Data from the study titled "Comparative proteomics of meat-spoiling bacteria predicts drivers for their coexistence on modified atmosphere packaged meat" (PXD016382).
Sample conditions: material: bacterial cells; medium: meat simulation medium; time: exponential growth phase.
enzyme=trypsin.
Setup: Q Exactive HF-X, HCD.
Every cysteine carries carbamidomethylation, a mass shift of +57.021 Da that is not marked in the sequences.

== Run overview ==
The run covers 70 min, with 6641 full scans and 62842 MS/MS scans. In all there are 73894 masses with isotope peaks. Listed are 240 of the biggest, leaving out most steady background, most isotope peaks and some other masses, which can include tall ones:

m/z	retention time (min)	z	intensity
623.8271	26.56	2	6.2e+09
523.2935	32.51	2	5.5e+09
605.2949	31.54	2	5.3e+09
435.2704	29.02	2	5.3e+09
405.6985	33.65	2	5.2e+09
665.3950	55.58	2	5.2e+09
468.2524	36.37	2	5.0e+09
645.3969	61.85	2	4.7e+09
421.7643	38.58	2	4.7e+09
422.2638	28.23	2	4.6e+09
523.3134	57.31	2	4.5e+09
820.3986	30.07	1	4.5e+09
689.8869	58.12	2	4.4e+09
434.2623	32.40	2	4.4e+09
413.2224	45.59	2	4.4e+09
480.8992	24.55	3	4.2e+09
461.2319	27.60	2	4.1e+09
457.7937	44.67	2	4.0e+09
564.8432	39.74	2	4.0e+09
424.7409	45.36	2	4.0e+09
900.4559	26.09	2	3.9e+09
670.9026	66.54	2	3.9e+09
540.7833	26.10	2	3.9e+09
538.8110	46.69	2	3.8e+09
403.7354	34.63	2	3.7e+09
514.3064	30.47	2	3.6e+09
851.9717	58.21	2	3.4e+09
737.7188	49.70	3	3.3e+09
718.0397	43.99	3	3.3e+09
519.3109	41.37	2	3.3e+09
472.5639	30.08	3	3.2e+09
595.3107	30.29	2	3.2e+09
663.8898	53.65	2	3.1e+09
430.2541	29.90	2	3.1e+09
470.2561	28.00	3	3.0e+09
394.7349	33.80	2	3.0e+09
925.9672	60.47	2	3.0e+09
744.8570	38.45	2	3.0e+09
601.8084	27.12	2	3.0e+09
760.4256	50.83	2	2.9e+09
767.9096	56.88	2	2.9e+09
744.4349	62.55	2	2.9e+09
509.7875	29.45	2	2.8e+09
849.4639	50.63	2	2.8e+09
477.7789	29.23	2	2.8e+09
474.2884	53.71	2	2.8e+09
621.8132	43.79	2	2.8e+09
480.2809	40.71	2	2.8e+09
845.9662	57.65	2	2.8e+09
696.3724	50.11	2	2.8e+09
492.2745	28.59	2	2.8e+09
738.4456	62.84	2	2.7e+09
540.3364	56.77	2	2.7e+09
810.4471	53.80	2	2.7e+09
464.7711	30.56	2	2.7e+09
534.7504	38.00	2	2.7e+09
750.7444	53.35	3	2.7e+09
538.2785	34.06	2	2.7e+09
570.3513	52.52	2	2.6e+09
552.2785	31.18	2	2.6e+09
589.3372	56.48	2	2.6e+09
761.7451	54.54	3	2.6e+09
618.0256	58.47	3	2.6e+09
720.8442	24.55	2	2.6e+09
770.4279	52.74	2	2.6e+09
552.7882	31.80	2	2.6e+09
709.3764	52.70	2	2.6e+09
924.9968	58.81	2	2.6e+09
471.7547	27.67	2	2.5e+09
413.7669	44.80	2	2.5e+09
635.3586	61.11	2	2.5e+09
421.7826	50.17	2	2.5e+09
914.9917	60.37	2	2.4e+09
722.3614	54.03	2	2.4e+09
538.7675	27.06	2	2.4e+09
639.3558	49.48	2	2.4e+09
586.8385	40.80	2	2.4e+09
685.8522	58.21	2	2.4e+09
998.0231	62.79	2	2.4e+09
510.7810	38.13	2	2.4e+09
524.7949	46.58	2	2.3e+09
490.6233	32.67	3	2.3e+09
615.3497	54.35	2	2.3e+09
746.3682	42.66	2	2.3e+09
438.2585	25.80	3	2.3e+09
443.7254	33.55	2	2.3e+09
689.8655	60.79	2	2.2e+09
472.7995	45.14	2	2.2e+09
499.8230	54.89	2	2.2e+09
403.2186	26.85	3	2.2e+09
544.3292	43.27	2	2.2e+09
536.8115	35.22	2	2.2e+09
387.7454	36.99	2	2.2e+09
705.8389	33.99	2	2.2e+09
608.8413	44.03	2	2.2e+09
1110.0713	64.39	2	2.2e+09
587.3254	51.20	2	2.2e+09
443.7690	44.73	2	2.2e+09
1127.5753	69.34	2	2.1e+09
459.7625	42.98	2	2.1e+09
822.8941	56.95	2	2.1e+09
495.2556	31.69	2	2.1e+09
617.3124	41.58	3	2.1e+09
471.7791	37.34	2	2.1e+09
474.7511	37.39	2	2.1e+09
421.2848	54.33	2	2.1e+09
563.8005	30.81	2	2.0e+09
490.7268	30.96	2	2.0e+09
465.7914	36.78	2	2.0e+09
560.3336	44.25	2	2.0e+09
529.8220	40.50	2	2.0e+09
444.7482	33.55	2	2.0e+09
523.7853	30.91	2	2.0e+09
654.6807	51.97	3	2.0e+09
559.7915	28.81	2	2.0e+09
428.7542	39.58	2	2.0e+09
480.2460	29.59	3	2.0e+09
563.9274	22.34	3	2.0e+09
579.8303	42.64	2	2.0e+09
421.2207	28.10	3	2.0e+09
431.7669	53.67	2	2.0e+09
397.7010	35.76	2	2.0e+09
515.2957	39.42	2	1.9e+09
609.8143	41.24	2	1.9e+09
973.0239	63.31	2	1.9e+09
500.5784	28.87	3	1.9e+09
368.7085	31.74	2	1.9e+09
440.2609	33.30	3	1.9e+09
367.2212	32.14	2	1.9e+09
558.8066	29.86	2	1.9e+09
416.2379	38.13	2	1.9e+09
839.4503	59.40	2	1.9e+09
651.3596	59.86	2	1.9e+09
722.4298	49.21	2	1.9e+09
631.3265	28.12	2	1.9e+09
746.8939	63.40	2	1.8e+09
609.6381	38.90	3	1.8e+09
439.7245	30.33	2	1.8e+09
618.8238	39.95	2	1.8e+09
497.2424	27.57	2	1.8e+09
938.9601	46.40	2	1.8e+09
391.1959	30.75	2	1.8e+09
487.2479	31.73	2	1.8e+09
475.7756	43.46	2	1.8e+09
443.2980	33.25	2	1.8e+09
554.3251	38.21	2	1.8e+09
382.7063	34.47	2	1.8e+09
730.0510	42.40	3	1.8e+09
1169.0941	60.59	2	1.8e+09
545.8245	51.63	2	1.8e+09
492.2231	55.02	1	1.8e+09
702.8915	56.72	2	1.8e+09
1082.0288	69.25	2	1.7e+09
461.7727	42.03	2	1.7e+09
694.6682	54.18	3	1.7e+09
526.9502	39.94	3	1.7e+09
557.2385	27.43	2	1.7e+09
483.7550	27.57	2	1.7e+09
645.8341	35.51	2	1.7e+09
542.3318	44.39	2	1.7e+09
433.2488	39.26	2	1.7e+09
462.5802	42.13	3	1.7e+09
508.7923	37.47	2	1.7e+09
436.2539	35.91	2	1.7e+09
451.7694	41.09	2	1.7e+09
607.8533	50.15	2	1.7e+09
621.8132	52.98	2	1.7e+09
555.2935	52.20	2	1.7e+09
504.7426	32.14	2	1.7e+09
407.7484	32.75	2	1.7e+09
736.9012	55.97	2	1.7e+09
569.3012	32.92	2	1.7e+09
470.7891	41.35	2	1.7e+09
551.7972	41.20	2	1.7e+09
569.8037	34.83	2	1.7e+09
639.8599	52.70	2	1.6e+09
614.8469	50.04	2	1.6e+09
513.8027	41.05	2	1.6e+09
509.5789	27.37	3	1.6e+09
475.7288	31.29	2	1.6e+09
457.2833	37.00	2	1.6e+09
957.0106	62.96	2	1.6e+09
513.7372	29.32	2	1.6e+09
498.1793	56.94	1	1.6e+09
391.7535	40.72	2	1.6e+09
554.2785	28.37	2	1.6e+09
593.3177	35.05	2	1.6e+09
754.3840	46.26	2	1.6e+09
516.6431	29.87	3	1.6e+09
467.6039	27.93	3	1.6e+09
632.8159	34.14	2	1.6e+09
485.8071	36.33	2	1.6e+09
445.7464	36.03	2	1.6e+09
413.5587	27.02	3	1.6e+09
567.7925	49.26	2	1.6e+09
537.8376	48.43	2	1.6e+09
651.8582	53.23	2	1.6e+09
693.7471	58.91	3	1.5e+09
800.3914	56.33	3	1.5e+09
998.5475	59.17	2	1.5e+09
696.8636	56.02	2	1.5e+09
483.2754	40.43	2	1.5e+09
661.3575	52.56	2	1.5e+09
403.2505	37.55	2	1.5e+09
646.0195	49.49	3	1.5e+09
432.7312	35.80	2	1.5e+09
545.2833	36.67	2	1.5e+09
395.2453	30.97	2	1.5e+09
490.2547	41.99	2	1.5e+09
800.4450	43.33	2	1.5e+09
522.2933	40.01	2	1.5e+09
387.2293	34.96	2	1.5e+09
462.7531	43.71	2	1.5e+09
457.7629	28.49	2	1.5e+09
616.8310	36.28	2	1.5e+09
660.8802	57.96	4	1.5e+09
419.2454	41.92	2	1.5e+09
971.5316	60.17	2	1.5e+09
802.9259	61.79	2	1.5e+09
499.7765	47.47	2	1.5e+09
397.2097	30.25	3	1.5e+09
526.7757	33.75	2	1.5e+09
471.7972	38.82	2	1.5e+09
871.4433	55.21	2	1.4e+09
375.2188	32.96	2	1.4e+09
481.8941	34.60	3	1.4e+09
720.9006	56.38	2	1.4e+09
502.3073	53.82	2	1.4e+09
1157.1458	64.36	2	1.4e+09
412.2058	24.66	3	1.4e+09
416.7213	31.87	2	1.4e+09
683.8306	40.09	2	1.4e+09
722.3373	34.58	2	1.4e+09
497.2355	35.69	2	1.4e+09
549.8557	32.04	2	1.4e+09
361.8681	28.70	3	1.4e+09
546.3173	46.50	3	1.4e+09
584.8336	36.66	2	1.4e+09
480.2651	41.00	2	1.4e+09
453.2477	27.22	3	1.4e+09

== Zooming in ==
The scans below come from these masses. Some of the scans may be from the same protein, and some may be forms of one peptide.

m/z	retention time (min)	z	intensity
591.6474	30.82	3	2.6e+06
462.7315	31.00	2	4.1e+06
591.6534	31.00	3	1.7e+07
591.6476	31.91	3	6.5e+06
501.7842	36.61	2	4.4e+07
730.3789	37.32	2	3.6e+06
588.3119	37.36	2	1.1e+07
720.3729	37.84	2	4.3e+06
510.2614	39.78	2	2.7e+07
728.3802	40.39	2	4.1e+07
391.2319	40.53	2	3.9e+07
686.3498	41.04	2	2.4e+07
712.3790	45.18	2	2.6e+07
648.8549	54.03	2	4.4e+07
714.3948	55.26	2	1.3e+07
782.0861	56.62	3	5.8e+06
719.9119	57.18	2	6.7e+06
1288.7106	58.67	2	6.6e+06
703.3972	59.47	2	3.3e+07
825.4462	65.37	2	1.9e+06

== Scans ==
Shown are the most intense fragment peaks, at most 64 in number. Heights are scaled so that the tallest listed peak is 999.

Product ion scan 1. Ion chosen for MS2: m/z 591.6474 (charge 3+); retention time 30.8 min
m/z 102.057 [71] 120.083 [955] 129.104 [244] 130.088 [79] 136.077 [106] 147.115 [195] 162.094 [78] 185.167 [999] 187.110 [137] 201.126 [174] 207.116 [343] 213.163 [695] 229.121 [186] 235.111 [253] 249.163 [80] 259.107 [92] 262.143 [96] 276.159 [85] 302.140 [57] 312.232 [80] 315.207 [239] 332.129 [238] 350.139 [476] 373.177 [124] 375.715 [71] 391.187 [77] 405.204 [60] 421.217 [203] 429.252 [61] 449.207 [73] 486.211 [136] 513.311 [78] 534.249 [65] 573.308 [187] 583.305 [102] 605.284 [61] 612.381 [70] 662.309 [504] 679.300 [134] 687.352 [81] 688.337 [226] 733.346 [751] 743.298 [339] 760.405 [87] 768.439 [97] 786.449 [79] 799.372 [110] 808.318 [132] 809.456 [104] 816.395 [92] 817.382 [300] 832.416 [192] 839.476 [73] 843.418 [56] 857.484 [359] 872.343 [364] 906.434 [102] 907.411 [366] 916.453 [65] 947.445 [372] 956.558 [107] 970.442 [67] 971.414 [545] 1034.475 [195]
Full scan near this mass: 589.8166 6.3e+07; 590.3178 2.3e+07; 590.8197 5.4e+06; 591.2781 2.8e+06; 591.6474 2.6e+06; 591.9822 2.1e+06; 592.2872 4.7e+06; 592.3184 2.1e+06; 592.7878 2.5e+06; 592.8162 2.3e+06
Fragment ions: 147.12 -> y1+ +K | 315.21 -> y3+ +PA | 429.25 -> y4+ +N | 573.31 -> y6+ +GS | 688.34 -> y7+ +N(deam) | 817.38 -> y8+ +E | 916.45 -> y9+ +V | 513.31 -> b5+ | 612.38 -> b6+ +V | 786.45 -> b8+ +SS | 857.48 -> b9+ +A | 956.56 -> b10+ +V | 129.10 -> y1-H2O+ | 130.09 -> y1-NH3+ | 201.13 -> y2-NH3+ | 799.37 -> y8-H2O+ | 768.44 -> b8-H2O+ | 839.48 -> b9-H2O+ | 102.06 -> E immonium
Rank 1: KPSTVVSSAVEN(deam)GSNPAK
How sure: 99%
Could also be: none close
Protein: PBP1A family penicillin-binding protein (RAK27_17680, A0AAW9JUG9)

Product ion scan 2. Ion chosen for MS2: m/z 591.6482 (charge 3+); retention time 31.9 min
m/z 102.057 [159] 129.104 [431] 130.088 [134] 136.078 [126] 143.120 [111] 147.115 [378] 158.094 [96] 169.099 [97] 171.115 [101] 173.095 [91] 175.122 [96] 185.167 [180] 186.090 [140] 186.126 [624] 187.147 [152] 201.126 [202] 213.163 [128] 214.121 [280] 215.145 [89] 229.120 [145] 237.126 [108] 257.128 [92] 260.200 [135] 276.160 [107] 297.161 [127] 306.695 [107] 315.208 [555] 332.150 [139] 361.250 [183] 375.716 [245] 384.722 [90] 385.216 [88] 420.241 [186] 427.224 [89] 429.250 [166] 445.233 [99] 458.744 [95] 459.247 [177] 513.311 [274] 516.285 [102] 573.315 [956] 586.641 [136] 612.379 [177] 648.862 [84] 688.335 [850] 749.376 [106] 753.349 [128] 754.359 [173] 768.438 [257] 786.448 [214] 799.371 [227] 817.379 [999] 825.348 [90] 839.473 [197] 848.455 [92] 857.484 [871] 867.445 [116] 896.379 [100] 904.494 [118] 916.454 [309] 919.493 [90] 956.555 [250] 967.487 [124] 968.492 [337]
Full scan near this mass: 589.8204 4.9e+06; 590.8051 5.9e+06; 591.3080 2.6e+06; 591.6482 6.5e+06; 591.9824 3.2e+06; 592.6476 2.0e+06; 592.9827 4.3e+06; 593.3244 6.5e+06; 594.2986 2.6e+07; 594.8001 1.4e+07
The same precursor as scan 1. Shared peaks include scan 1's b9+, b10+, y1+, y3+, y4+, y7+, y8+ and y9+.
Fragment ions: 147.12 -> y1+ +K | 315.21 -> y3+ +PA | 429.25 -> y4+ +N | 516.29 -> y5+ +S | 688.34 -> y7+ +N(deam)G | 817.38 -> y8+ +E | 916.45 -> y9+ +V | 513.31 -> b5+ | 612.38 -> b6+ +V | 306.70 -> b6++ | 786.45 -> b8+ +SS | 857.48 -> b9+ +A | 956.56 -> b10+ +V | 129.10 -> y1-H2O+ | 130.09 -> y1-NH3+ | 201.13 -> y2-NH3+ | 799.37 -> y8-H2O+ | 768.44 -> b8-H2O+ | 384.72 -> b8-H2O++ | 385.22 -> b8-NH3++ | 839.47 -> b9-H2O+ | 420.24 -> b9-H2O++ | 143.12 -> internal AV-CO | 169.10 -> internal PA | 171.12 -> internal AV | 229.12 -> internal VE | 102.06 -> E immonium
Rank 1: KPSTVVSSAVEN(deam)GSNPAK
How sure: 99%
Could also be: none close
Protein: PBP1A family penicillin-binding protein (RAK27_17680, A0AAW9JUG9)

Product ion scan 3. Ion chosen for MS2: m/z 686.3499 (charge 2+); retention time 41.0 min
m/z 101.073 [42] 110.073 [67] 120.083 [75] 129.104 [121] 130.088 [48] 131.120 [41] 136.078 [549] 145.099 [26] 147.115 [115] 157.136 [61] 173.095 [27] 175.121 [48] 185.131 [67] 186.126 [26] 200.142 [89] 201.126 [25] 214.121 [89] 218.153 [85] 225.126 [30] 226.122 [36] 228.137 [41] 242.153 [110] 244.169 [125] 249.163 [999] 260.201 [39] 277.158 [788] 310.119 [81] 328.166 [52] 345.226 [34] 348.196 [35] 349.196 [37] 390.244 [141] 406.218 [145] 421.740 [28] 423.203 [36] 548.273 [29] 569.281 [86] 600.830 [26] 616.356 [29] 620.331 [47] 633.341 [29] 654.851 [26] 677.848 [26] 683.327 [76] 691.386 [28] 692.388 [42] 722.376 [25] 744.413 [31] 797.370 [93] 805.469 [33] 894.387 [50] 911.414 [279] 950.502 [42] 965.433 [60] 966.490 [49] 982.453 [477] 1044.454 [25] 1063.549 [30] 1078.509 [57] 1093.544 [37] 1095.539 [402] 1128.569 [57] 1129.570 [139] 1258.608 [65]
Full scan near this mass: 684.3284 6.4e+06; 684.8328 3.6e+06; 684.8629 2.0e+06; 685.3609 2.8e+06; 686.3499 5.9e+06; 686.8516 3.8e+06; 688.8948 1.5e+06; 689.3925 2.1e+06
Fragment ions: 147.12 -> y1+ +K | 218.15 -> y2+ +A | 349.20 -> y3+ +M | 406.22 -> y4+ +G | 569.28 -> y5+ +Y | 683.33 -> y6+ +N | 797.37 -> y7+ +N | 911.41 -> y8+ +N | 982.45 -> y9+ +A | 1095.54 -> y10+ +L | 548.27 -> y10++ | 1258.61 -> y11+ +Y | 277.16 -> b2+ +IY | 390.24 -> b3+ +L | 129.10 -> y1-H2O+ | 130.09 -> y1-NH3+ | 200.14 -> y2-H2O+ | 201.13 -> y2-NH3+ | 894.39 -> y8-NH3+ | 965.43 -> y9-NH3+ | 1078.51 -> y10-NH3+ | 249.16 -> a2+ | 157.14 -> internal LA-CO | 185.13 -> internal LA | 348.20 -> internal YLA | 136.08 -> Y immonium
Rank 1: IYLANNNYGMAK
How sure: 99%
Could also be: none close
Protein: PBP1A family penicillin-binding protein (RAK27_17680, A0AAW9JUG9)

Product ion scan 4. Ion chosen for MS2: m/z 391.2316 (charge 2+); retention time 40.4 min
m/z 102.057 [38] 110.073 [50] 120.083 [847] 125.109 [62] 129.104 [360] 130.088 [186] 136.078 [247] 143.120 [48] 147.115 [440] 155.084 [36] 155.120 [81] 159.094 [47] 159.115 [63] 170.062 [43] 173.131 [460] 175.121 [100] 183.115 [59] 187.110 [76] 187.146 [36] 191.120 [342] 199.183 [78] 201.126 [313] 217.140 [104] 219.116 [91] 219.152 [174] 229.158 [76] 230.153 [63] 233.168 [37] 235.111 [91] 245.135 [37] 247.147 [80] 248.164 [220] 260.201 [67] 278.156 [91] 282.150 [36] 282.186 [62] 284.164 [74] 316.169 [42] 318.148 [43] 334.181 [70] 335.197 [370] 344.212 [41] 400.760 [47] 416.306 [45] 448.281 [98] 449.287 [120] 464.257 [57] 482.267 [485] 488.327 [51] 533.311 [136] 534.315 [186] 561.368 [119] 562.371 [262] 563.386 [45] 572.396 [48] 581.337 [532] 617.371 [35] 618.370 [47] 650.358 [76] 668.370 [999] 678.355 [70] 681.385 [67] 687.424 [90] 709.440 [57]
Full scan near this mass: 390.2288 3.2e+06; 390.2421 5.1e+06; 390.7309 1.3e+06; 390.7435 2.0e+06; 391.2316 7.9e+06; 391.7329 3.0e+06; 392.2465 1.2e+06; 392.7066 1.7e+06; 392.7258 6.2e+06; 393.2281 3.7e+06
Fragment ions: 147.12 -> y1+ +K | 248.16 -> y2+ +T | 335.20 -> y3+ +S | 482.27 -> y4+ +F | 581.34 -> y5+ +V | 668.37 -> y6+ +S | 201.13 -> b2+ +LS | 129.10 -> y1-H2O+ | 130.09 -> y1-NH3+ | 230.15 -> y2-H2O+ | 464.26 -> y4-H2O+ | 650.36 -> y6-H2O+ | 183.12 -> b2-H2O+ | 282.19 -> b3-H2O+ | 173.13 -> a2+ | 159.12 -> internal SV-CO | 187.11 -> internal SV | 219.15 -> internal VF-CO | 235.11 -> internal FS | 247.15 -> internal VF | 316.17 -> internal SVF-H2O | 334.18 -> internal SVF | 120.08 -> F immonium
Rank 1: LSVFSTK
How sure: 98%
Could also be: none close
Protein: PBP1A family penicillin-binding protein (RAK27_17680, A0AAW9JUG9)

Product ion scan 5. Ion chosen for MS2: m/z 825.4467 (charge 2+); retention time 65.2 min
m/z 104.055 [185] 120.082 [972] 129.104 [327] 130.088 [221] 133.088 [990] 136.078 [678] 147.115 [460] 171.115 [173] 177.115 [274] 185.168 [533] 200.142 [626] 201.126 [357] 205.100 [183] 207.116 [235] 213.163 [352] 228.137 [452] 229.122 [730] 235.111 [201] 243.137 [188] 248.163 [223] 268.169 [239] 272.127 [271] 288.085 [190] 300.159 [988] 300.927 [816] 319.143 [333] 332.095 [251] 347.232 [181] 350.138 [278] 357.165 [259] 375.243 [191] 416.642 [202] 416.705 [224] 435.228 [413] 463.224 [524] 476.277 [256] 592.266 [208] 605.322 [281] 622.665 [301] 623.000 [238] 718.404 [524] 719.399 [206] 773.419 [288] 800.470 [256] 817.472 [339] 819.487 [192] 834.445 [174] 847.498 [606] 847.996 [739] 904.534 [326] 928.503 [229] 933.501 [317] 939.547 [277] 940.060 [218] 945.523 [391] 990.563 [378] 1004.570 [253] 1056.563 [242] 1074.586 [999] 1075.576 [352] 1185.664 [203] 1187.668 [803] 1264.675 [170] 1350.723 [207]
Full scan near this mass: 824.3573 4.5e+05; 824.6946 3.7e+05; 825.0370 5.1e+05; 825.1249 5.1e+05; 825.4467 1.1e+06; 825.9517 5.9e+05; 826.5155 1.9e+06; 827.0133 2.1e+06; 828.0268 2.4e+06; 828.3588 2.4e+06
Fragment ions: 147.12 -> y1+ +K | 248.16 -> y2+ +T | 347.23 -> y3+ +V | 476.28 -> y4+ +E | 605.32 -> y5+ +E | 718.40 -> y6+ +I | 817.47 -> y7+ +V | 945.52 -> y8+ +Q | 1074.59 -> y9+ +E | 1187.67 -> y10+ +L | 1350.72 -> y11+ +Y | 229.12 -> b2+ +ID | 300.16 -> b3+ +A | 463.22 -> b4+ +Y | 129.10 -> y1-H2O+ | 130.09 -> y1-NH3+ | 928.50 -> y8-NH3+ | 1056.56 -> y9-H2O+ | 201.13 -> a2+ | 435.23 -> a4+ | 350.14 -> internal DAY | 136.08 -> Y immonium
Rank 1: IDAYLEQVIEEVTK
How sure: 99%
Could also be: none close
Protein: PBP1A family penicillin-binding protein (RAK27_17680, A0AAW9JUG9)

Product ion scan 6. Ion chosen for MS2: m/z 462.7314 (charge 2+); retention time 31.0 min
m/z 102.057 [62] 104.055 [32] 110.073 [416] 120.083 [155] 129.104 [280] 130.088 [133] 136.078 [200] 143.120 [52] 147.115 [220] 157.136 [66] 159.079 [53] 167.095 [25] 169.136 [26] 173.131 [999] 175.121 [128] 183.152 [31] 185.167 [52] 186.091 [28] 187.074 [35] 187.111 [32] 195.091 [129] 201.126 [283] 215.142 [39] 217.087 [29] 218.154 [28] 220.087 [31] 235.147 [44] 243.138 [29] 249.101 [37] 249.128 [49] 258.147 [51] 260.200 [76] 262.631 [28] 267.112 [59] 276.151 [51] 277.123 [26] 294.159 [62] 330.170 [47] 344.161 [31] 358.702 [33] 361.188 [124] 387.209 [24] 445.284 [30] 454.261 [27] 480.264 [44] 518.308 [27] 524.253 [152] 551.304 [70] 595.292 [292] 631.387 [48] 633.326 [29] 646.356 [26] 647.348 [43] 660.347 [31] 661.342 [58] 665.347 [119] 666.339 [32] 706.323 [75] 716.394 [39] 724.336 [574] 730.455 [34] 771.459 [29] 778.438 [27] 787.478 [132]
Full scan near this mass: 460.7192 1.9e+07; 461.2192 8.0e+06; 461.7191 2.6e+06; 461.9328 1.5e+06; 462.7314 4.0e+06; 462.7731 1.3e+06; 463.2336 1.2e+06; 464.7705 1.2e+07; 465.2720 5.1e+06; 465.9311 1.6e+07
Fragment ions: 175.12 -> y1+ +R | 361.19 -> y3+ +GE | 524.25 -> y4+ +Y | 262.63 -> y4++ | 595.29 -> y5+ +A | 724.34 -> y6+ +E | 201.13 -> b2+ +SL | 330.17 -> b3+ +E | 344.16 -> y3-NH3+ | 706.32 -> y6-H2O+ | 173.13 -> a2+ | 159.08 -> internal GE-CO | 187.07 -> internal GE | 215.14 -> internal LE-CO | 243.14 -> internal LE | 102.06 -> E immonium | 136.08 -> Y immonium
Rank 1: SLEAYGER
How sure: 98%
Could also be: none close
Protein: PhzF family phenazine biosynthesis protein (RAK27_15420, A0AAW9JZF7)

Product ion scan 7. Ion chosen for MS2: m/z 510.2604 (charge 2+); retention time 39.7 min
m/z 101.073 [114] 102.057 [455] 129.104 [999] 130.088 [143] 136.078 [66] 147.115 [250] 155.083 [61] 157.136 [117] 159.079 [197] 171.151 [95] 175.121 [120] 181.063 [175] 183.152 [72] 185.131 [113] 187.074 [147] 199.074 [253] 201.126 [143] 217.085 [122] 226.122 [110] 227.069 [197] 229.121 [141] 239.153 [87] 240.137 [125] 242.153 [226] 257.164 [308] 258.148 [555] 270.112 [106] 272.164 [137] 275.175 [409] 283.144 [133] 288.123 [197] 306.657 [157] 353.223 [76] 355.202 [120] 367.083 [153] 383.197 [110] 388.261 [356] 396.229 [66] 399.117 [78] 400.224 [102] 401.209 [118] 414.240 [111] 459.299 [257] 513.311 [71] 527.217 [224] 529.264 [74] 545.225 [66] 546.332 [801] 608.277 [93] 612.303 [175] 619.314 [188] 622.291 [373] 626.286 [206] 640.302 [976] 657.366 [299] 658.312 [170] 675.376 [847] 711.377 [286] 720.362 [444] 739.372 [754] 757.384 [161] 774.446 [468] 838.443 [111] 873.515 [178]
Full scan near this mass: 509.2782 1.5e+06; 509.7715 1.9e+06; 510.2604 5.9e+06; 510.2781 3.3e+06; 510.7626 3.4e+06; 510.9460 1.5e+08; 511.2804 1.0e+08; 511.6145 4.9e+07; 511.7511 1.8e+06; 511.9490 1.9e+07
Fragment ions: 175.12 -> y1+ +R | 619.31 -> y5+ | 720.36 -> y6+ +T | 187.07 -> b2+ +DA | 401.21 -> b4+ +IT | 383.20 -> b4-H2O+ | 159.08 -> a2+ | 272.16 -> a3+ | 102.06 -> E immonium
Rank 1: DAITSIEDR
How sure: 90%
Could also be: none close
Protein: PBP1A family penicillin-binding protein (RAK27_17680, A0AAW9JUG9)
Further peaks fit a co-eluting peptide: EDGDKIVVESALQK, 3+, precursor 510.95. Ions: 147.12 -> y1+ | 275.18 -> y2+ | 388.26 -> y3+ | 459.30 -> y4+ | 545.23 -> b5+ | 546.33 -> y5+ | 658.31 -> b6+ | 675.38 -> y6+ | 757.38 -> b7+ | 774.45 -> y7+ | 873.52 -> y8+

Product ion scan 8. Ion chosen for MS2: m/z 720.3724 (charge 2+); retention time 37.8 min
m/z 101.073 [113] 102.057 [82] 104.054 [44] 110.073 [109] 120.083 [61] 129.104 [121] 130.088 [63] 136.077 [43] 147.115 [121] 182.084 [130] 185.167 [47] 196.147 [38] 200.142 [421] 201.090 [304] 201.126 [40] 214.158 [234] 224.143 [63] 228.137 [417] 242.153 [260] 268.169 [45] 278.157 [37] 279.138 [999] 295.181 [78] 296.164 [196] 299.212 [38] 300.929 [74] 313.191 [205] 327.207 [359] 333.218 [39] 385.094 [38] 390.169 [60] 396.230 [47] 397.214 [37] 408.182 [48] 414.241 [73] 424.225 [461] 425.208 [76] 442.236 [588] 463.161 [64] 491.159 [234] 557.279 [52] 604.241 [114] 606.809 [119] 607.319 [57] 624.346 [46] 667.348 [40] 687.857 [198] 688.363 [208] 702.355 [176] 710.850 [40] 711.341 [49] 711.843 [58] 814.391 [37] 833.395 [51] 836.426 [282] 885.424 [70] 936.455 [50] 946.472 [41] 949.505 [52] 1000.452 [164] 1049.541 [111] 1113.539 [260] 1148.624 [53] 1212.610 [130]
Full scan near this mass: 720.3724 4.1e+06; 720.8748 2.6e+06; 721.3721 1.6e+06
Fragment ions: 147.12 -> y1+ +K | 667.35 -> y5+ | 814.39 -> y6+ +M(ox) | 885.42 -> y7+ +A | 1000.45 -> y8+ +D | 1113.54 -> y9+ +L | 557.28 -> y9++ | 1212.61 -> y10+ +V | 606.81 -> y10++ | 228.14 -> b2+ +NL | 327.21 -> b3+ +V | 936.46 -> b8+ | 129.10 -> y1-H2O+ | 130.09 -> y1-NH3+ | 1049.54 -> y9-CH4SO+ | 200.14 -> a2+ | 299.21 -> a3+ | 104.05 -> M immonium | 136.08 -> Y immonium
Rank 1: NLVLDAM(ox)YDNKK
How sure: 99%
Could also be: none close
Protein: PBP1A family penicillin-binding protein (RAK27_17680, A0AAW9JUG9)

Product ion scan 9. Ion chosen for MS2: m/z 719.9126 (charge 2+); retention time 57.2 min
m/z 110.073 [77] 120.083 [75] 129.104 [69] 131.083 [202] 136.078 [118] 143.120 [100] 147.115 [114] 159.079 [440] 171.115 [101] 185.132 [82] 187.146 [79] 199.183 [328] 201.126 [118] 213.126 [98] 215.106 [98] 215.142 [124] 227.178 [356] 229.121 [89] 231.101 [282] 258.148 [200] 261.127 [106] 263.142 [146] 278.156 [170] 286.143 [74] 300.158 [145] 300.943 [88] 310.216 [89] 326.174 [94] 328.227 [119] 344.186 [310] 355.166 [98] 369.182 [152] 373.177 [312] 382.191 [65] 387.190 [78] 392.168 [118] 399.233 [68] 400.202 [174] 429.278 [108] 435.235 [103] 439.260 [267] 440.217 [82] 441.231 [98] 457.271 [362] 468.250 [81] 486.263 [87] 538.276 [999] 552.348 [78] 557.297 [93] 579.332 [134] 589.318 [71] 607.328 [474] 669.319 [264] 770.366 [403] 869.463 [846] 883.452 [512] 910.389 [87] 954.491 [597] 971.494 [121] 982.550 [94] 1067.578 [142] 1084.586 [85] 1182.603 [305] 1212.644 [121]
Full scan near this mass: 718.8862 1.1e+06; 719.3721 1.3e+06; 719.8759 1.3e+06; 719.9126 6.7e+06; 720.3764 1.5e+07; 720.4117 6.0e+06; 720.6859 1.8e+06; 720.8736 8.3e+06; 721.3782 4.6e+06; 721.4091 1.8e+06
Fragment ions: 263.14 -> y2+ +PF | 400.20 -> y3+ +H | 869.46 -> y8+ | 435.24 -> y8++ | 982.55 -> y9+ +I | 1212.64 -> y11+ +TE | 227.18 -> b2+ +IL | 328.23 -> b3+ +T | 457.27 -> b4+ +E | 382.19 -> y3-H2O+ | 310.22 -> b3-H2O+ | 439.26 -> b4-H2O+ | 552.35 -> b5-H2O+ | 199.18 -> a2+ | 429.28 -> a4+ | 326.17 -> internal LTE-H2O | 344.19 -> internal LTE | 607.33 -> internal PTASIH | 110.07 -> H immonium | 120.08 -> F immonium
Rank 1: ILTEIPTASIHPF
How sure: 99%
Could also be: none close
Protein: PhzF family phenazine biosynthesis protein (RAK27_15420, A0AAW9JZF7)

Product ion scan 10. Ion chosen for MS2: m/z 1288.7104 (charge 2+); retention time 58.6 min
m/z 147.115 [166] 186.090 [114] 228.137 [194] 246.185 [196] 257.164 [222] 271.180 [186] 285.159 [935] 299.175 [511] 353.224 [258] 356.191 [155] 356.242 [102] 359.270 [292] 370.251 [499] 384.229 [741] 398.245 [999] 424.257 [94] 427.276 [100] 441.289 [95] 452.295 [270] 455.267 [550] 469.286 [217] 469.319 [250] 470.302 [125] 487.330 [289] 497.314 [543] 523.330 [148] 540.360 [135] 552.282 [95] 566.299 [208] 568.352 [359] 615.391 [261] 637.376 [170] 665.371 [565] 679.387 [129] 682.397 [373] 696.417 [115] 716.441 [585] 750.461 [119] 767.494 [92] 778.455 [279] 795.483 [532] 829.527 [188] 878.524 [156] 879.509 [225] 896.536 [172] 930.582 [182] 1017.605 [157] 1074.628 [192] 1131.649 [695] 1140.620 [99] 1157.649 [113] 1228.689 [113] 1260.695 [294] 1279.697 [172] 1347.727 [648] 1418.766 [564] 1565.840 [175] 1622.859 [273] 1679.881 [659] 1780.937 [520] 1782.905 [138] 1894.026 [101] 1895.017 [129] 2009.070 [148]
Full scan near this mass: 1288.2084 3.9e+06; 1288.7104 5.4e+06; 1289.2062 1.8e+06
Fragment ions: 147.12 -> y1+ +K | 246.19 -> y2+ +V | 359.27 -> y3+ +L | 487.33 -> y4+ +Q | 615.39 -> y5+ +Q | 716.44 -> y6+ +T | 829.53 -> y7+ +L | 930.58 -> y8+ +T | 1017.61 -> y9+ +S | 1074.63 -> y10+ +G | 1131.65 -> y11+ +G | 1260.70 -> y12+ +E | 1347.73 -> y13+ +S | 1418.77 -> y14+ +A | 1565.84 -> y15+ +F | 1622.86 -> y16+ +G | 1679.88 -> y17+ +G | 1780.94 -> y18+ +T | 1894.03 -> y19+ +L | 228.14 -> b3+ +IGG | 299.18 -> b4+ +A | 398.25 -> b5+ +V | 497.31 -> b6+ +V | 568.35 -> b7+ +A | 682.40 -> b8+ +N | 795.48 -> b9+ +L | 896.54 -> b10+ +T | 1157.65 -> b13+ +GGF | 1228.69 -> b14+ +A | 469.32 -> y4-H2O+ | 470.30 -> y4-NH3+ | 665.37 -> b8-NH3+ | 778.46 -> b9-NH3+ | 878.52 -> b10-H2O+ | 879.51 -> b10-NH3+ | 1140.62 -> b13-NH3+ | 271.18 -> a4+ | 370.25 -> a5+ | 540.36 -> a7+ | 1279.70 -> parent-NH3++ | 186.09 -> internal AN | 285.16 -> internal VAN | 384.23 -> internal VVAN | 469.29 -> internal QQLV | 1895.02 -> y19+ iso1
Rank 1: IGGAVVANLTGGFASEGGSTLTQQLVK with an M+1 precursor
How sure: 99%
Could also be: none close
Protein: PBP1A family penicillin-binding protein (RAK27_17680, A0AAW9JUG9)

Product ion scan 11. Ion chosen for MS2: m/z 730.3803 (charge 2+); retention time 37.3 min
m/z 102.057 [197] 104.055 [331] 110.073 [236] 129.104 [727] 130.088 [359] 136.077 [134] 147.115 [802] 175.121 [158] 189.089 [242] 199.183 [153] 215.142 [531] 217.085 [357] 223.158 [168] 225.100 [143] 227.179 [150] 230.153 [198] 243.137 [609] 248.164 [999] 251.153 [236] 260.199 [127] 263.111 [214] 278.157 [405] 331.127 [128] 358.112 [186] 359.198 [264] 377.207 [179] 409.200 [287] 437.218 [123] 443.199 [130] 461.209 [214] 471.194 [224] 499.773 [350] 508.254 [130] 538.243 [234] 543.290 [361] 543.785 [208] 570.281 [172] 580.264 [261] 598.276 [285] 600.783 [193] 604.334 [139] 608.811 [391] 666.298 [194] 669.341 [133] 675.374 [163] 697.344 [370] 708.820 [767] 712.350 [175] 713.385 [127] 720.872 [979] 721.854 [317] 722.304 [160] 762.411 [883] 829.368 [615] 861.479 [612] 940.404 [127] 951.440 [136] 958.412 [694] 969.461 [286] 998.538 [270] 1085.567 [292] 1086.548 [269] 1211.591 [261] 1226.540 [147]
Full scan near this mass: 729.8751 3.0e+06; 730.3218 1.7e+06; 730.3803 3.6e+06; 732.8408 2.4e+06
Fragment ions: 147.12 -> y1+ +K | 248.16 -> y2+ +T | 377.21 -> y3+ +E | 604.33 -> y5+ +NI | 675.37 -> y6+ +A | 762.41 -> y7+ +S | 861.48 -> y8+ +V | 998.54 -> y9+ +H | 499.77 -> y9++ | 1085.57 -> y10+ +S | 543.29 -> y10++ | 608.81 -> y11++ +M | 243.14 -> b2+ +EL | 461.21 -> b4+ +MS | 598.28 -> b5+ +H | 697.34 -> b6+ +V | 969.46 -> b9+ +SAN | 1211.59 -> b11+ +IE | 129.10 -> y1-H2O+ | 130.09 -> y1-NH3+ | 230.15 -> y2-H2O+ | 359.20 -> y3-H2O+ | 443.20 -> b4-H2O+ | 580.26 -> b5-H2O+ | 951.44 -> b9-H2O+ | 102.06 -> a1+ | 215.14 -> a2+ | 570.28 -> a5+ | 720.87 -> parent-H2O++ | 225.10 -> internal SH | 104.06 -> M immonium | 110.07 -> H immonium
Rank 1: ELMSHVSANIETK with an M+1 precursor
How sure: 99%
Could also be: none close
Protein: PBP1A family penicillin-binding protein (RAK27_17680, A0AAW9JUG9)

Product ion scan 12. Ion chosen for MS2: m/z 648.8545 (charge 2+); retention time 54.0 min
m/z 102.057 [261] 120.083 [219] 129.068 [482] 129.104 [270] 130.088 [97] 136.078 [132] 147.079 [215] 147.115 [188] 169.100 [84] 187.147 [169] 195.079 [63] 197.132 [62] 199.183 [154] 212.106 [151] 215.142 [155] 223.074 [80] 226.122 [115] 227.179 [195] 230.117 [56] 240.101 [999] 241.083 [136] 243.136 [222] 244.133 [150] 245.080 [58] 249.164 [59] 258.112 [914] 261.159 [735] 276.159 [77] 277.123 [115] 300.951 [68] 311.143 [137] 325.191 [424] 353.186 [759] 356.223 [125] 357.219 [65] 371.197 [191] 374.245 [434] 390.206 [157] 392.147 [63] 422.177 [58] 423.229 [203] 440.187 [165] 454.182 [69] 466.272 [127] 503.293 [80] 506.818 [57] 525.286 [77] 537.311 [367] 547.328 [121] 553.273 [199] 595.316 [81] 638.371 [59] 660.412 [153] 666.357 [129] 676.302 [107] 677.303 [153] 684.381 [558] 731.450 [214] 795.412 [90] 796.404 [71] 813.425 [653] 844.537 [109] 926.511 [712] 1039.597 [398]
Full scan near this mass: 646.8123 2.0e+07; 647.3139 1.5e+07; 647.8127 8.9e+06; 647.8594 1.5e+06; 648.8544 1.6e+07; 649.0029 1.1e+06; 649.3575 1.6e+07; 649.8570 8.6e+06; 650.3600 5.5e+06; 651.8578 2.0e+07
Fragment ions: 147.12 -> y1+ +K | 261.16 -> y2+ +N | 374.25 -> y3+ +I | 537.31 -> y4+ +Y | 684.38 -> y5+ +F | 813.43 -> y6+ +E | 926.51 -> y7+ +L | 1039.60 -> y8+ +I | 258.11 -> b2+ +EQ | 371.20 -> b3+ +I | 129.10 -> y1-H2O+ | 130.09 -> y1-NH3+ | 244.13 -> y2-NH3+ | 357.22 -> y3-NH3+ | 795.41 -> y6-H2O+ | 796.40 -> y6-NH3+ | 240.10 -> b2-H2O+ | 241.08 -> b2-NH3+ | 353.19 -> b3-H2O+ | 466.27 -> b4-H2O+ | 595.32 -> b5-H2O+ | 102.06 -> a1+ | 230.12 -> a2+ | 199.18 -> internal IL-CO | 215.14 -> internal LE-CO | 227.18 -> internal IL | 243.14 -> internal LE | 277.12 -> internal EF | 311.14 -> internal FY | 356.22 -> internal ILE | 390.21 -> internal LEF | 422.18 -> internal EFY-H2O | 440.19 -> internal EFY | 503.29 -> internal ILEF | 553.27 -> internal LEFY | 120.08 -> F immonium | 136.08 -> Y immonium
Rank 1: EQILEFYINK
How sure: 99%
Could also be: none close
Protein: PBP1A family penicillin-binding protein (RAK27_17680, A0AAW9JUG9)

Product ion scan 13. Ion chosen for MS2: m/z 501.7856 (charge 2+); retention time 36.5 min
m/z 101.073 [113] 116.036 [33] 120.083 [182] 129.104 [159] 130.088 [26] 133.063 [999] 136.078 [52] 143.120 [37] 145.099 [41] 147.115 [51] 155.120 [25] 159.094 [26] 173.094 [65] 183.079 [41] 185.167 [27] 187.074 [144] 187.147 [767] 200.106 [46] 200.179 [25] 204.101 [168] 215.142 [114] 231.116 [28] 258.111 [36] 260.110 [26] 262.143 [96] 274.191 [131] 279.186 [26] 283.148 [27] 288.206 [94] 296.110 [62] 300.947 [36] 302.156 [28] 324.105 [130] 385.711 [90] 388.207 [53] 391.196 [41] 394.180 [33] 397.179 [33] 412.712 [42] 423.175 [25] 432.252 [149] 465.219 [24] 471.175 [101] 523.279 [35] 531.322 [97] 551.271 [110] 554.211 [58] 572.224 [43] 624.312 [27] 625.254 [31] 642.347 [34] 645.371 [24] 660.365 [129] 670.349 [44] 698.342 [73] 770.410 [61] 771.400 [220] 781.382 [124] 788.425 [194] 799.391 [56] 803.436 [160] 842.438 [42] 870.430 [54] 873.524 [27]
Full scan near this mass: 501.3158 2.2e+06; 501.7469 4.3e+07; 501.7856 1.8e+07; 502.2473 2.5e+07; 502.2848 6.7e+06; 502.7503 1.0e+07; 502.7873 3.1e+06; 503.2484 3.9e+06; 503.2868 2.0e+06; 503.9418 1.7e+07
Fragment ions: 147.12 -> y1+ +K | 262.14 -> y2+ +D | 432.25 -> y4+ +GL | 531.32 -> y5+ +V | 660.37 -> y6+ +E | 788.43 -> y7+ +Q | 215.14 -> b2+ +TL | 129.10 -> y1-H2O+ | 130.09 -> y1-NH3+ | 770.41 -> y7-H2O+ | 771.40 -> y7-NH3+ | 385.71 -> y7-H2O++ | 187.15 -> a2+ | 101.07 -> Q immonium
Rank 1: TLQEVGLDK
How sure: 99%
Could also be: none close
Protein: PBP1A family penicillin-binding protein (RAK27_17680, A0AAW9JUG9)

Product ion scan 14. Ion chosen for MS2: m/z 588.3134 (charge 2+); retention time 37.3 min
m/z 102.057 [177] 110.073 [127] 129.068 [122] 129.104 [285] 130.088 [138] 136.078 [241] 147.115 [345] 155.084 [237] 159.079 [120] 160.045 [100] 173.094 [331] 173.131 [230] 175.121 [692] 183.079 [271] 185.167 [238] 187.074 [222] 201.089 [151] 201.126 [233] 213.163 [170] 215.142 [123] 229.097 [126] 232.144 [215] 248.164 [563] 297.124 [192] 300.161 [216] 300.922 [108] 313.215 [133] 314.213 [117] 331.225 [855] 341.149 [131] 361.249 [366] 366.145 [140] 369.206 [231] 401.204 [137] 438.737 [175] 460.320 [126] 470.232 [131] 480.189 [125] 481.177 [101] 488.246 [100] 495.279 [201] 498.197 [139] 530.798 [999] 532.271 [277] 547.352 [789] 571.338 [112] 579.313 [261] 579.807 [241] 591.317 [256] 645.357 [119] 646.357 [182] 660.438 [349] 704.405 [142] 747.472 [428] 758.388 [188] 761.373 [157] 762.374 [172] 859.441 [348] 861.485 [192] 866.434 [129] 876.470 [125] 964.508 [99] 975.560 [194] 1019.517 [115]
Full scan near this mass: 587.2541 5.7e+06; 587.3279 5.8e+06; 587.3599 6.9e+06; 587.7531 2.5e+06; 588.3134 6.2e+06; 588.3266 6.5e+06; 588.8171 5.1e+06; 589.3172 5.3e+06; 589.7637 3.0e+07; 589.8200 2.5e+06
Against scan 7, the neutral mass is about 156.11 Da heavier. Shared peaks include scan 7's b2+, b4+ and y1+. Shifted by that mass: scan 7's y6+ to 876.47 (y7+ here).
Fragment ions: 175.12 -> y1+ +R | 331.23 -> y2+ +R | 876.47 -> y7+ | 438.74 -> y7++ | 495.28 -> y8++ +I | 530.80 -> y9++ +A | 187.07 -> b2+ +DA | 300.16 -> b3+ +I | 401.20 -> b4+ +T | 488.25 -> b5+ +S | 313.22 -> y2-H2O+ | 758.39 -> y6-NH3+ | 859.44 -> y7-NH3+ | 470.23 -> b5-H2O+ | 159.08 -> a2+ | 579.31 -> parent-H2O++ | 102.06 -> E immonium
Rank 1: DAITSIEDRR
How sure: 99%
Could also be: none close
Protein: PBP1A family penicillin-binding protein (RAK27_17680, A0AAW9JUG9)
Further peaks fit a co-eluting peptide: EANNSISVITK, 2+, precursor 588.33. Ions: 147.12 -> y1+ | 201.09 -> b2+ | 248.16 -> y2+ | 361.25 -> y3+ | 460.32 -> y4+ | 547.35 -> y5+ | 660.44 -> y6+ | 747.47 -> y7+ | 975.56 -> y9+

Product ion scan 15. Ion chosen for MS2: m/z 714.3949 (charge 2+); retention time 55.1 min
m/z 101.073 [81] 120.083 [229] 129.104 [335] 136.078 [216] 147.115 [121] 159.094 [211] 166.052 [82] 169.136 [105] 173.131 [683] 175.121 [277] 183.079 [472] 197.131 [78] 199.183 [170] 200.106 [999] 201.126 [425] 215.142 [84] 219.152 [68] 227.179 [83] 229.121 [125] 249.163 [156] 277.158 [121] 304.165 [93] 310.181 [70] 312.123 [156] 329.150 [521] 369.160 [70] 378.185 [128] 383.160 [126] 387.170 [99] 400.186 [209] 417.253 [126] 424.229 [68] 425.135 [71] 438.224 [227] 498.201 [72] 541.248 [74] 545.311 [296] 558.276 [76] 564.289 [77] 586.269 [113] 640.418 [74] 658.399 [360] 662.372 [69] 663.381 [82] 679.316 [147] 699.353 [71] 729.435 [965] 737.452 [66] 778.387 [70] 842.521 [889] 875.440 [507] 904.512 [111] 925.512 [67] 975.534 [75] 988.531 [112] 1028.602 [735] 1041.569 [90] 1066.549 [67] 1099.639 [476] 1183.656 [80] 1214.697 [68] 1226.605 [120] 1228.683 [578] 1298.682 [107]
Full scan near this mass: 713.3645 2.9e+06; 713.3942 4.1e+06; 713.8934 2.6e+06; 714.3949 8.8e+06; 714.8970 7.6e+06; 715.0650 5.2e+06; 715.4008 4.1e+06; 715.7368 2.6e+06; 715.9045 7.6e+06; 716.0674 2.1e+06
Fragment ions: 175.12 -> y1+ +R | 304.17 -> y2+ +E | 417.25 -> y3+ +L | 545.31 -> y4+ +Q | 658.40 -> y5+ +I | 729.44 -> y6+ +A | 842.52 -> y7+ +L | 1028.60 -> y8+ +W | 1099.64 -> y9+ +A | 1228.68 -> y10+ +E | 200.11 -> b2+ +AQ | 329.15 -> b3+ +E | 400.19 -> b4+ +A | 586.27 -> b5+ +W | 699.35 -> b6+ +L | 183.08 -> b2-NH3+ | 312.12 -> b3-NH3+ | 383.16 -> b4-NH3+ | 558.28 -> a5+ | 369.16 -> internal EAW-H2O | 387.17 -> internal EAW | 101.07 -> Q immonium | 159.09 -> W immonium
Rank 1: AQEAWLAIQLER
How sure: 99%
Could also be: none close
Protein: PBP1A family penicillin-binding protein (RAK27_17680, A0AAW9JUG9)

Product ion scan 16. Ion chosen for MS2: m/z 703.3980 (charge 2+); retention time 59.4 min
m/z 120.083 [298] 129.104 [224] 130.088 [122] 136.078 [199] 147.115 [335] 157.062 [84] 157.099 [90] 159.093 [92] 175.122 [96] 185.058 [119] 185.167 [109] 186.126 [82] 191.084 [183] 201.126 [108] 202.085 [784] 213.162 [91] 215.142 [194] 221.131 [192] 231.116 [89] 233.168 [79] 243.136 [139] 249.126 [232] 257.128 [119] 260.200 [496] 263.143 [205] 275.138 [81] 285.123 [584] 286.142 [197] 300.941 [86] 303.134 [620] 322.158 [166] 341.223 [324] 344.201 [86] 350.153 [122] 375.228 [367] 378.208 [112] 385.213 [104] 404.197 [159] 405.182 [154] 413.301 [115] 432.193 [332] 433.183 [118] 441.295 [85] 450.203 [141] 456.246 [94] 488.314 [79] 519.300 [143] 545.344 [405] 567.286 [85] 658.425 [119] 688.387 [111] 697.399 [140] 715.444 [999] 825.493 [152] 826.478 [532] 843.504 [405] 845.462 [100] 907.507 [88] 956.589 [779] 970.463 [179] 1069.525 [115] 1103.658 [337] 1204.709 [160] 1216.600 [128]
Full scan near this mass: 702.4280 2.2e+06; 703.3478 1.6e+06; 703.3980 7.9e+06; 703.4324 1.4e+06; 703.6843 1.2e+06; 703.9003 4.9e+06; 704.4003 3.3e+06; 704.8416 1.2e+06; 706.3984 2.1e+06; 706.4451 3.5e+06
Fragment ions: 147.12 -> y1+ +K | 260.20 -> y2+ +I | 375.23 -> y3+ +D | 488.31 -> y4+ +I | 658.43 -> y6+ +LG | 715.44 -> y7+ +G | 843.50 -> y8+ +Q | 956.59 -> y9+ +L | 1103.66 -> y10+ +F | 1204.71 -> y11+ +T | 202.09 -> b2+ +SN | 303.13 -> b3+ +T | 450.20 -> b4+ +F | 129.10 -> y1-H2O+ | 130.09 -> y1-NH3+ | 825.49 -> y8-H2O+ | 826.48 -> y8-NH3+ | 185.06 -> b2-NH3+ | 285.12 -> b3-H2O+ | 432.19 -> b4-H2O+ | 275.14 -> a3+ | 221.13 -> internal TF-CO | 231.12 -> internal TF-H2O | 249.13 -> internal TF | 286.14 -> internal GID | 341.22 -> internal GLGI | 120.08 -> F immonium
Rank 1: SNTFLQGLGIDIK
How sure: 99%
Could also be: none close
Protein: PBP1A family penicillin-binding protein (RAK27_17680, A0AAW9JUG9)

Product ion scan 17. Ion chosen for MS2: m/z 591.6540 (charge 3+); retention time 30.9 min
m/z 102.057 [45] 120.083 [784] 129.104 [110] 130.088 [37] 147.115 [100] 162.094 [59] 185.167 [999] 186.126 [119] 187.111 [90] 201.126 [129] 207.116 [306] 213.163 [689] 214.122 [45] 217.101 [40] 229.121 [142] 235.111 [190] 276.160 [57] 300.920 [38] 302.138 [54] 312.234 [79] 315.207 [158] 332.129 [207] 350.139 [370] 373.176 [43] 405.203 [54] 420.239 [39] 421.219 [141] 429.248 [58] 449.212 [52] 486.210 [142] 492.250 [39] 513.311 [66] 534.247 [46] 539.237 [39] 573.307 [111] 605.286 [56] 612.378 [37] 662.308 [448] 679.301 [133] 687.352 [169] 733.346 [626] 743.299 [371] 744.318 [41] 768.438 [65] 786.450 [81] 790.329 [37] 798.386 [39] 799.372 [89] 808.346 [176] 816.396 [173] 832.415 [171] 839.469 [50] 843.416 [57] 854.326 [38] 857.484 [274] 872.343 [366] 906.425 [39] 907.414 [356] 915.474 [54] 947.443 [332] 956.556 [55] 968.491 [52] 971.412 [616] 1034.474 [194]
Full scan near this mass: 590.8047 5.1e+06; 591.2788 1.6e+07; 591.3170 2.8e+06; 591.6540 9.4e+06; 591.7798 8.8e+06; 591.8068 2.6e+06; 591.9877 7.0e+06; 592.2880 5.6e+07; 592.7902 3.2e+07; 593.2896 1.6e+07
Fragment ions: 147.12 -> y1+ +K | 315.21 -> y3+ +PA | 429.25 -> y4+ +N | 573.31 -> y6+ +GS | 687.35 -> y7+ +N | 816.40 -> y8+ +E | 915.47 -> y9+ +V | 513.31 -> b5+ | 612.38 -> b6+ +V | 786.45 -> b8+ +SS | 857.48 -> b9+ +A | 956.56 -> b10+ +V | 129.10 -> y1-H2O+ | 130.09 -> y1-NH3+ | 201.13 -> y2-NH3+ | 798.39 -> y8-H2O+ | 799.37 -> y8-NH3+ | 968.49 -> y10-H2O+ | 768.44 -> b8-H2O+ | 839.47 -> b9-H2O+ | 420.24 -> b9-H2O++ | 102.06 -> E immonium
Rank 1: KPSTVVSSAVENGSNPAK with an M+1 precursor
How sure: 99%
Could also be: none close
Protein: PBP1A family penicillin-binding protein (RAK27_17680, A0AAW9JUG9)

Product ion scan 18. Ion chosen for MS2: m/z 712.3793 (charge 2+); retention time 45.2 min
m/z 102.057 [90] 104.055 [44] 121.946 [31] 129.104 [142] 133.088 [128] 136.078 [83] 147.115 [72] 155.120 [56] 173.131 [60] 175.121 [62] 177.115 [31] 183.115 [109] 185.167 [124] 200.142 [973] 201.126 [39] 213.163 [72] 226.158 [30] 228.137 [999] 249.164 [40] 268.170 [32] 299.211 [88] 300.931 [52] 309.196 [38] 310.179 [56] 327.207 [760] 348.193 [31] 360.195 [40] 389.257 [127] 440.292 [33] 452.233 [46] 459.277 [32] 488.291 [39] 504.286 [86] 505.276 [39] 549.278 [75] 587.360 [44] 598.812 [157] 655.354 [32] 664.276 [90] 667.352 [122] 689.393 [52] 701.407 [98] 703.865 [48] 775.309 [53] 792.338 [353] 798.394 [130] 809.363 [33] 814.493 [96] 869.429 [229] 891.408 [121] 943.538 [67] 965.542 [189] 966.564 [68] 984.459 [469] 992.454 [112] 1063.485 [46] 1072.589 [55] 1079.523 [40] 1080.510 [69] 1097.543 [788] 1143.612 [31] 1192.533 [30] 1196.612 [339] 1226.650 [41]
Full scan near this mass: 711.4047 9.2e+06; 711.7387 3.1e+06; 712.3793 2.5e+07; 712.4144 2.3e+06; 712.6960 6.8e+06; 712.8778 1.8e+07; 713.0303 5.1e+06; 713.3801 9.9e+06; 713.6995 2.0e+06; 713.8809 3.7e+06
Against scan 8, this peptide measures about 15.99 Da lighter. The peaks in common include that scan's b2+, b3+, y1+ and y5+. Shifted by that mass, divided by the ion's charge: scan 8's y6+ to 798.39, y7+ to 869.43, y8+ to 984.46, y9+ to 1097.54, y9++ to 549.28.
Fragment ions: 147.12 -> y1+ +K | 389.26 -> y3+ +NK | 504.29 -> y4+ +D | 667.35 -> y5+ +Y | 798.39 -> y6+ +M | 869.43 -> y7+ +A | 984.46 -> y8+ +D | 1097.54 -> y9+ +L | 549.28 -> y9++ | 1196.61 -> y10+ +V | 598.81 -> y10++ | 655.35 -> y11++ +L | 228.14 -> b2+ +NL | 327.21 -> b3+ +V | 440.29 -> b4+ +L | 129.10 -> y1-H2O+ | 1079.52 -> y9-H2O+ | 1080.51 -> y9-NH3+ | 309.20 -> b3-H2O+ | 310.18 -> b3-NH3+ | 200.14 -> a2+ | 299.21 -> a3+ | 703.87 -> parent-NH3++ | 185.17 -> internal LV-CO | 213.16 -> internal LV | 104.06 -> M immonium | 136.08 -> Y immonium
Rank 1: NLVLDAMYDNKK
How sure: 99%
Could also be: none close
Protein: PBP1A family penicillin-binding protein (RAK27_17680, A0AAW9JUG9)

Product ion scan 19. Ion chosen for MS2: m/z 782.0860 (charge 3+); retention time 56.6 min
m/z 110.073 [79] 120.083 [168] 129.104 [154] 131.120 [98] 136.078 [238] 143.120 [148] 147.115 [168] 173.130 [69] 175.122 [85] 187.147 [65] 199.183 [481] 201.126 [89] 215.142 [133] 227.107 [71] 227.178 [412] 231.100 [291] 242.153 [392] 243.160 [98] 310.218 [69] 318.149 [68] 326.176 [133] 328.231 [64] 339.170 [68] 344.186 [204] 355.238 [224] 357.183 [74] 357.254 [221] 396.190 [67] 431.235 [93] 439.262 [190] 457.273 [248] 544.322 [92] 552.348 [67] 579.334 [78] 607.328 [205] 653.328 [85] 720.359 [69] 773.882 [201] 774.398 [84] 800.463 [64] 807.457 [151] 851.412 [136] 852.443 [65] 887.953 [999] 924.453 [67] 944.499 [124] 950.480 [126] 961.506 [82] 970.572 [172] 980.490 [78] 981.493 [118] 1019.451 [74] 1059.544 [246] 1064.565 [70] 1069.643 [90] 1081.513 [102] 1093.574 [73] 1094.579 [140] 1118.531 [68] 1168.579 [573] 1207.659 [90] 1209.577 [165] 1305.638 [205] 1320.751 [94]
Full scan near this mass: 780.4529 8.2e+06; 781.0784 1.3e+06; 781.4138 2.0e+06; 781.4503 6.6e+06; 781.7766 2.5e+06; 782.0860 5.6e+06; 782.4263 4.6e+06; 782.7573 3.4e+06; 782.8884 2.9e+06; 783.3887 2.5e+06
Relative to scan 9, this peptide measures about 905.43 Da heavier. The peaks in common include scan 9's b2+, b3+ and b4+. Shifted by that mass, divided by the ion's charge: that scan's y2+ to 1168.58 (y10+ here), y3+ to 1305.64 (y11+ here), y8++ to 887.95 (y16++ here).
Fragment ions: 175.12 -> y1+ +R | 924.45 -> y8+ | 1168.58 -> y10+ +PF | 1305.64 -> y11+ +H | 653.33 -> y11++ | 887.95 -> y16++ | 944.50 -> y17++ +I | 1059.54 -> y19++ +TE | 227.18 -> b2+ +IL | 328.23 -> b3+ +T | 457.27 -> b4+ +E | 310.22 -> b3-H2O+ | 439.26 -> b4-H2O+ | 552.35 -> b5-H2O+ | 199.18 -> a2+ | 173.13 -> internal SI-CO | 187.15 -> internal LT-CO | 201.13 -> internal SI | 215.14 -> internal LT | 231.10 -> internal TE | 326.18 -> internal LTE-H2O | 344.19 -> internal LTE | 357.18 -> internal PTAS | 607.33 -> internal PTASIH | 110.07 -> H immonium | 120.08 -> F immonium | 136.08 -> Y immonium
Rank 1: ILTEIPTASIHPFSLEAYGER
How sure: 90%
Could also be: none close
Protein: PhzF family phenazine biosynthesis protein (RAK27_15420, A0AAW9JZF7)
Further peaks fit a co-eluting peptide: QAGVGAMVMSEISER, 2+, precursor 782.89. Ions: 720.36 -> y6+ | 950.48 -> y8+ | 1081.51 -> y9+ | 1209.58 -> y11+

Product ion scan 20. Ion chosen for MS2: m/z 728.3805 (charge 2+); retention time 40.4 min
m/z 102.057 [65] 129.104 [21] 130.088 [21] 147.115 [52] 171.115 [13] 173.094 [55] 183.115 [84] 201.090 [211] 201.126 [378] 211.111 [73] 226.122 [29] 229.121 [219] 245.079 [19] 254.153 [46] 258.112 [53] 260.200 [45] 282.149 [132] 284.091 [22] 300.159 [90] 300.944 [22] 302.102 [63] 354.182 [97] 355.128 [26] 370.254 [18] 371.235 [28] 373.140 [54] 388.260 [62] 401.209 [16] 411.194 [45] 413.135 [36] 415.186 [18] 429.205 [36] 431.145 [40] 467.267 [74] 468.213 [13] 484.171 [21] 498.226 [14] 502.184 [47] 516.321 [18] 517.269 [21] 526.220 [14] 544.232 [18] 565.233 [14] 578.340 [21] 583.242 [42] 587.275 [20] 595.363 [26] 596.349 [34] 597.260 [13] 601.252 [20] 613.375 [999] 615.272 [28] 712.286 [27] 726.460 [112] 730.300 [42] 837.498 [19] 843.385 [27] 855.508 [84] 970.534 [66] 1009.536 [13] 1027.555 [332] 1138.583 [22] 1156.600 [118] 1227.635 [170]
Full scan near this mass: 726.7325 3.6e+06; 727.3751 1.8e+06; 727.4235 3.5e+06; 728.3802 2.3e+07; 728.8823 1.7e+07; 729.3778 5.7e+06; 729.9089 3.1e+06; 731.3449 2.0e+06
Fragment ions: 147.12 -> y1+ +K | 260.20 -> y2+ +L | 388.26 -> y3+ +Q | 516.32 -> y4+ +Q | 613.38 -> y5+ +P | 726.46 -> y6+ +I | 855.51 -> y7+ +E | 970.53 -> y8+ +D | 1027.56 -> y9+ +G | 1156.60 -> y10+ +E | 1227.64 -> y11+ +A | 229.12 -> b2+ +EV | 300.16 -> b3+ +A | 429.21 -> b4+ +E | 601.25 -> b6+ +GD | 730.30 -> b7+ +E | 843.39 -> b8+ +I | 129.10 -> y1-H2O+ | 130.09 -> y1-NH3+ | 371.24 -> y3-NH3+ | 596.35 -> y5-NH3+ | 837.50 -> y7-H2O+ | 1009.54 -> y9-H2O+ | 1138.58 -> y10-H2O+ | 211.11 -> b2-H2O+ | 282.15 -> b3-H2O+ | 411.19 -> b4-H2O+ | 468.21 -> b5-H2O+ | 583.24 -> b6-H2O+ | 712.29 -> b7-H2O+ | 102.06 -> a1+ | 201.13 -> a2+ | 401.21 -> a4+ | 171.12 -> internal VA | 173.09 -> internal AE-CO | 201.09 -> internal AE | 226.12 -> internal PQ | 245.08 -> internal DE | 258.11 -> internal AEG | 284.09 -> internal EGD-H2O | 302.10 -> internal EGD | 354.18 -> internal PQQ | 373.14 -> internal AEGD | 415.19 -> internal GDEI | 431.15 -> internal EGDE | 467.27 -> internal IPQQ
Rank 1: EVAEGDEIPQQLK
How sure: 99%
Could also be: none close
Protein: PBP1A family penicillin-binding protein (RAK27_17680, A0AAW9JUG9)

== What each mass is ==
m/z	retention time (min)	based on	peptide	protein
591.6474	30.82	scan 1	KPSTVVSSAVEN(deam)GSNPAK	PBP1A family penicillin-binding protein (A0AAW9JUG9)
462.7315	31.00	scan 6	SLEAYGER	PhzF family phenazine biosynthesis protein (A0AAW9JZF7)
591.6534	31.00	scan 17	KPSTVVSSAVENGSNPAK with an M+1 precursor	PBP1A family penicillin-binding protein (A0AAW9JUG9)
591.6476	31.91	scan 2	KPSTVVSSAVEN(deam)GSNPAK	PBP1A family penicillin-binding protein (A0AAW9JUG9)
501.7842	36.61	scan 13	TLQEVGLDK	PBP1A family penicillin-binding protein (A0AAW9JUG9)
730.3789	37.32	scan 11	ELMSHVSANIETK with an M+1 precursor	PBP1A family penicillin-binding protein (A0AAW9JUG9)
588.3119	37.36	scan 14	DAITSIEDRR	PBP1A family penicillin-binding protein (A0AAW9JUG9)
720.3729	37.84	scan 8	NLVLDAM(ox)YDNKK	PBP1A family penicillin-binding protein (A0AAW9JUG9)
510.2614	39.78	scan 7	DAITSIEDR	PBP1A family penicillin-binding protein (A0AAW9JUG9)
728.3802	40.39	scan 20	EVAEGDEIPQQLK	PBP1A family penicillin-binding protein (A0AAW9JUG9)
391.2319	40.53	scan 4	LSVFSTK	PBP1A family penicillin-binding protein (A0AAW9JUG9)
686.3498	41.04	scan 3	IYLANNNYGMAK	PBP1A family penicillin-binding protein (A0AAW9JUG9)
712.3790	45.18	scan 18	NLVLDAMYDNKK	PBP1A family penicillin-binding protein (A0AAW9JUG9)
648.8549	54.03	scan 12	EQILEFYINK	PBP1A family penicillin-binding protein (A0AAW9JUG9)
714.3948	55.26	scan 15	AQEAWLAIQLER	PBP1A family penicillin-binding protein (A0AAW9JUG9)
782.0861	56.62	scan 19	ILTEIPTASIHPFSLEAYGER	PhzF family phenazine biosynthesis protein (A0AAW9JZF7)
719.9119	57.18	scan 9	ILTEIPTASIHPF	PhzF family phenazine biosynthesis protein (A0AAW9JZF7)
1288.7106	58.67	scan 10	IGGAVVANLTGGFASEGGSTLTQQLVK with an M+1 precursor	PBP1A family penicillin-binding protein (A0AAW9JUG9)
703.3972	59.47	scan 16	SNTFLQGLGIDIK	PBP1A family penicillin-binding protein (A0AAW9JUG9)
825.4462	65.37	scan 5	IDAYLEQVIEEVTK	PBP1A family penicillin-binding protein (A0AAW9JUG9)

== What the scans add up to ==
- Scans 1, 2, 3, 4, 5, 7, 8, 10, 11, 12, 13, 14, 15, 16, 17, 18 and 20: 14 peptides of PBP1A family penicillin-binding protein (RAK27_17680, A0AAW9JUG9). These scans cover residues 96-118, 130-163, 173-184, 189-210, 255-266, 297-310, 457-478, 639-651 and 655-672 of its 878 residues.
- Scans 6, 9 and 19: 3 peptides of PhzF family phenazine biosynthesis protein (RAK27_15420, A0AAW9JZF7). These scans cover residues 183-203 of its 290 residues.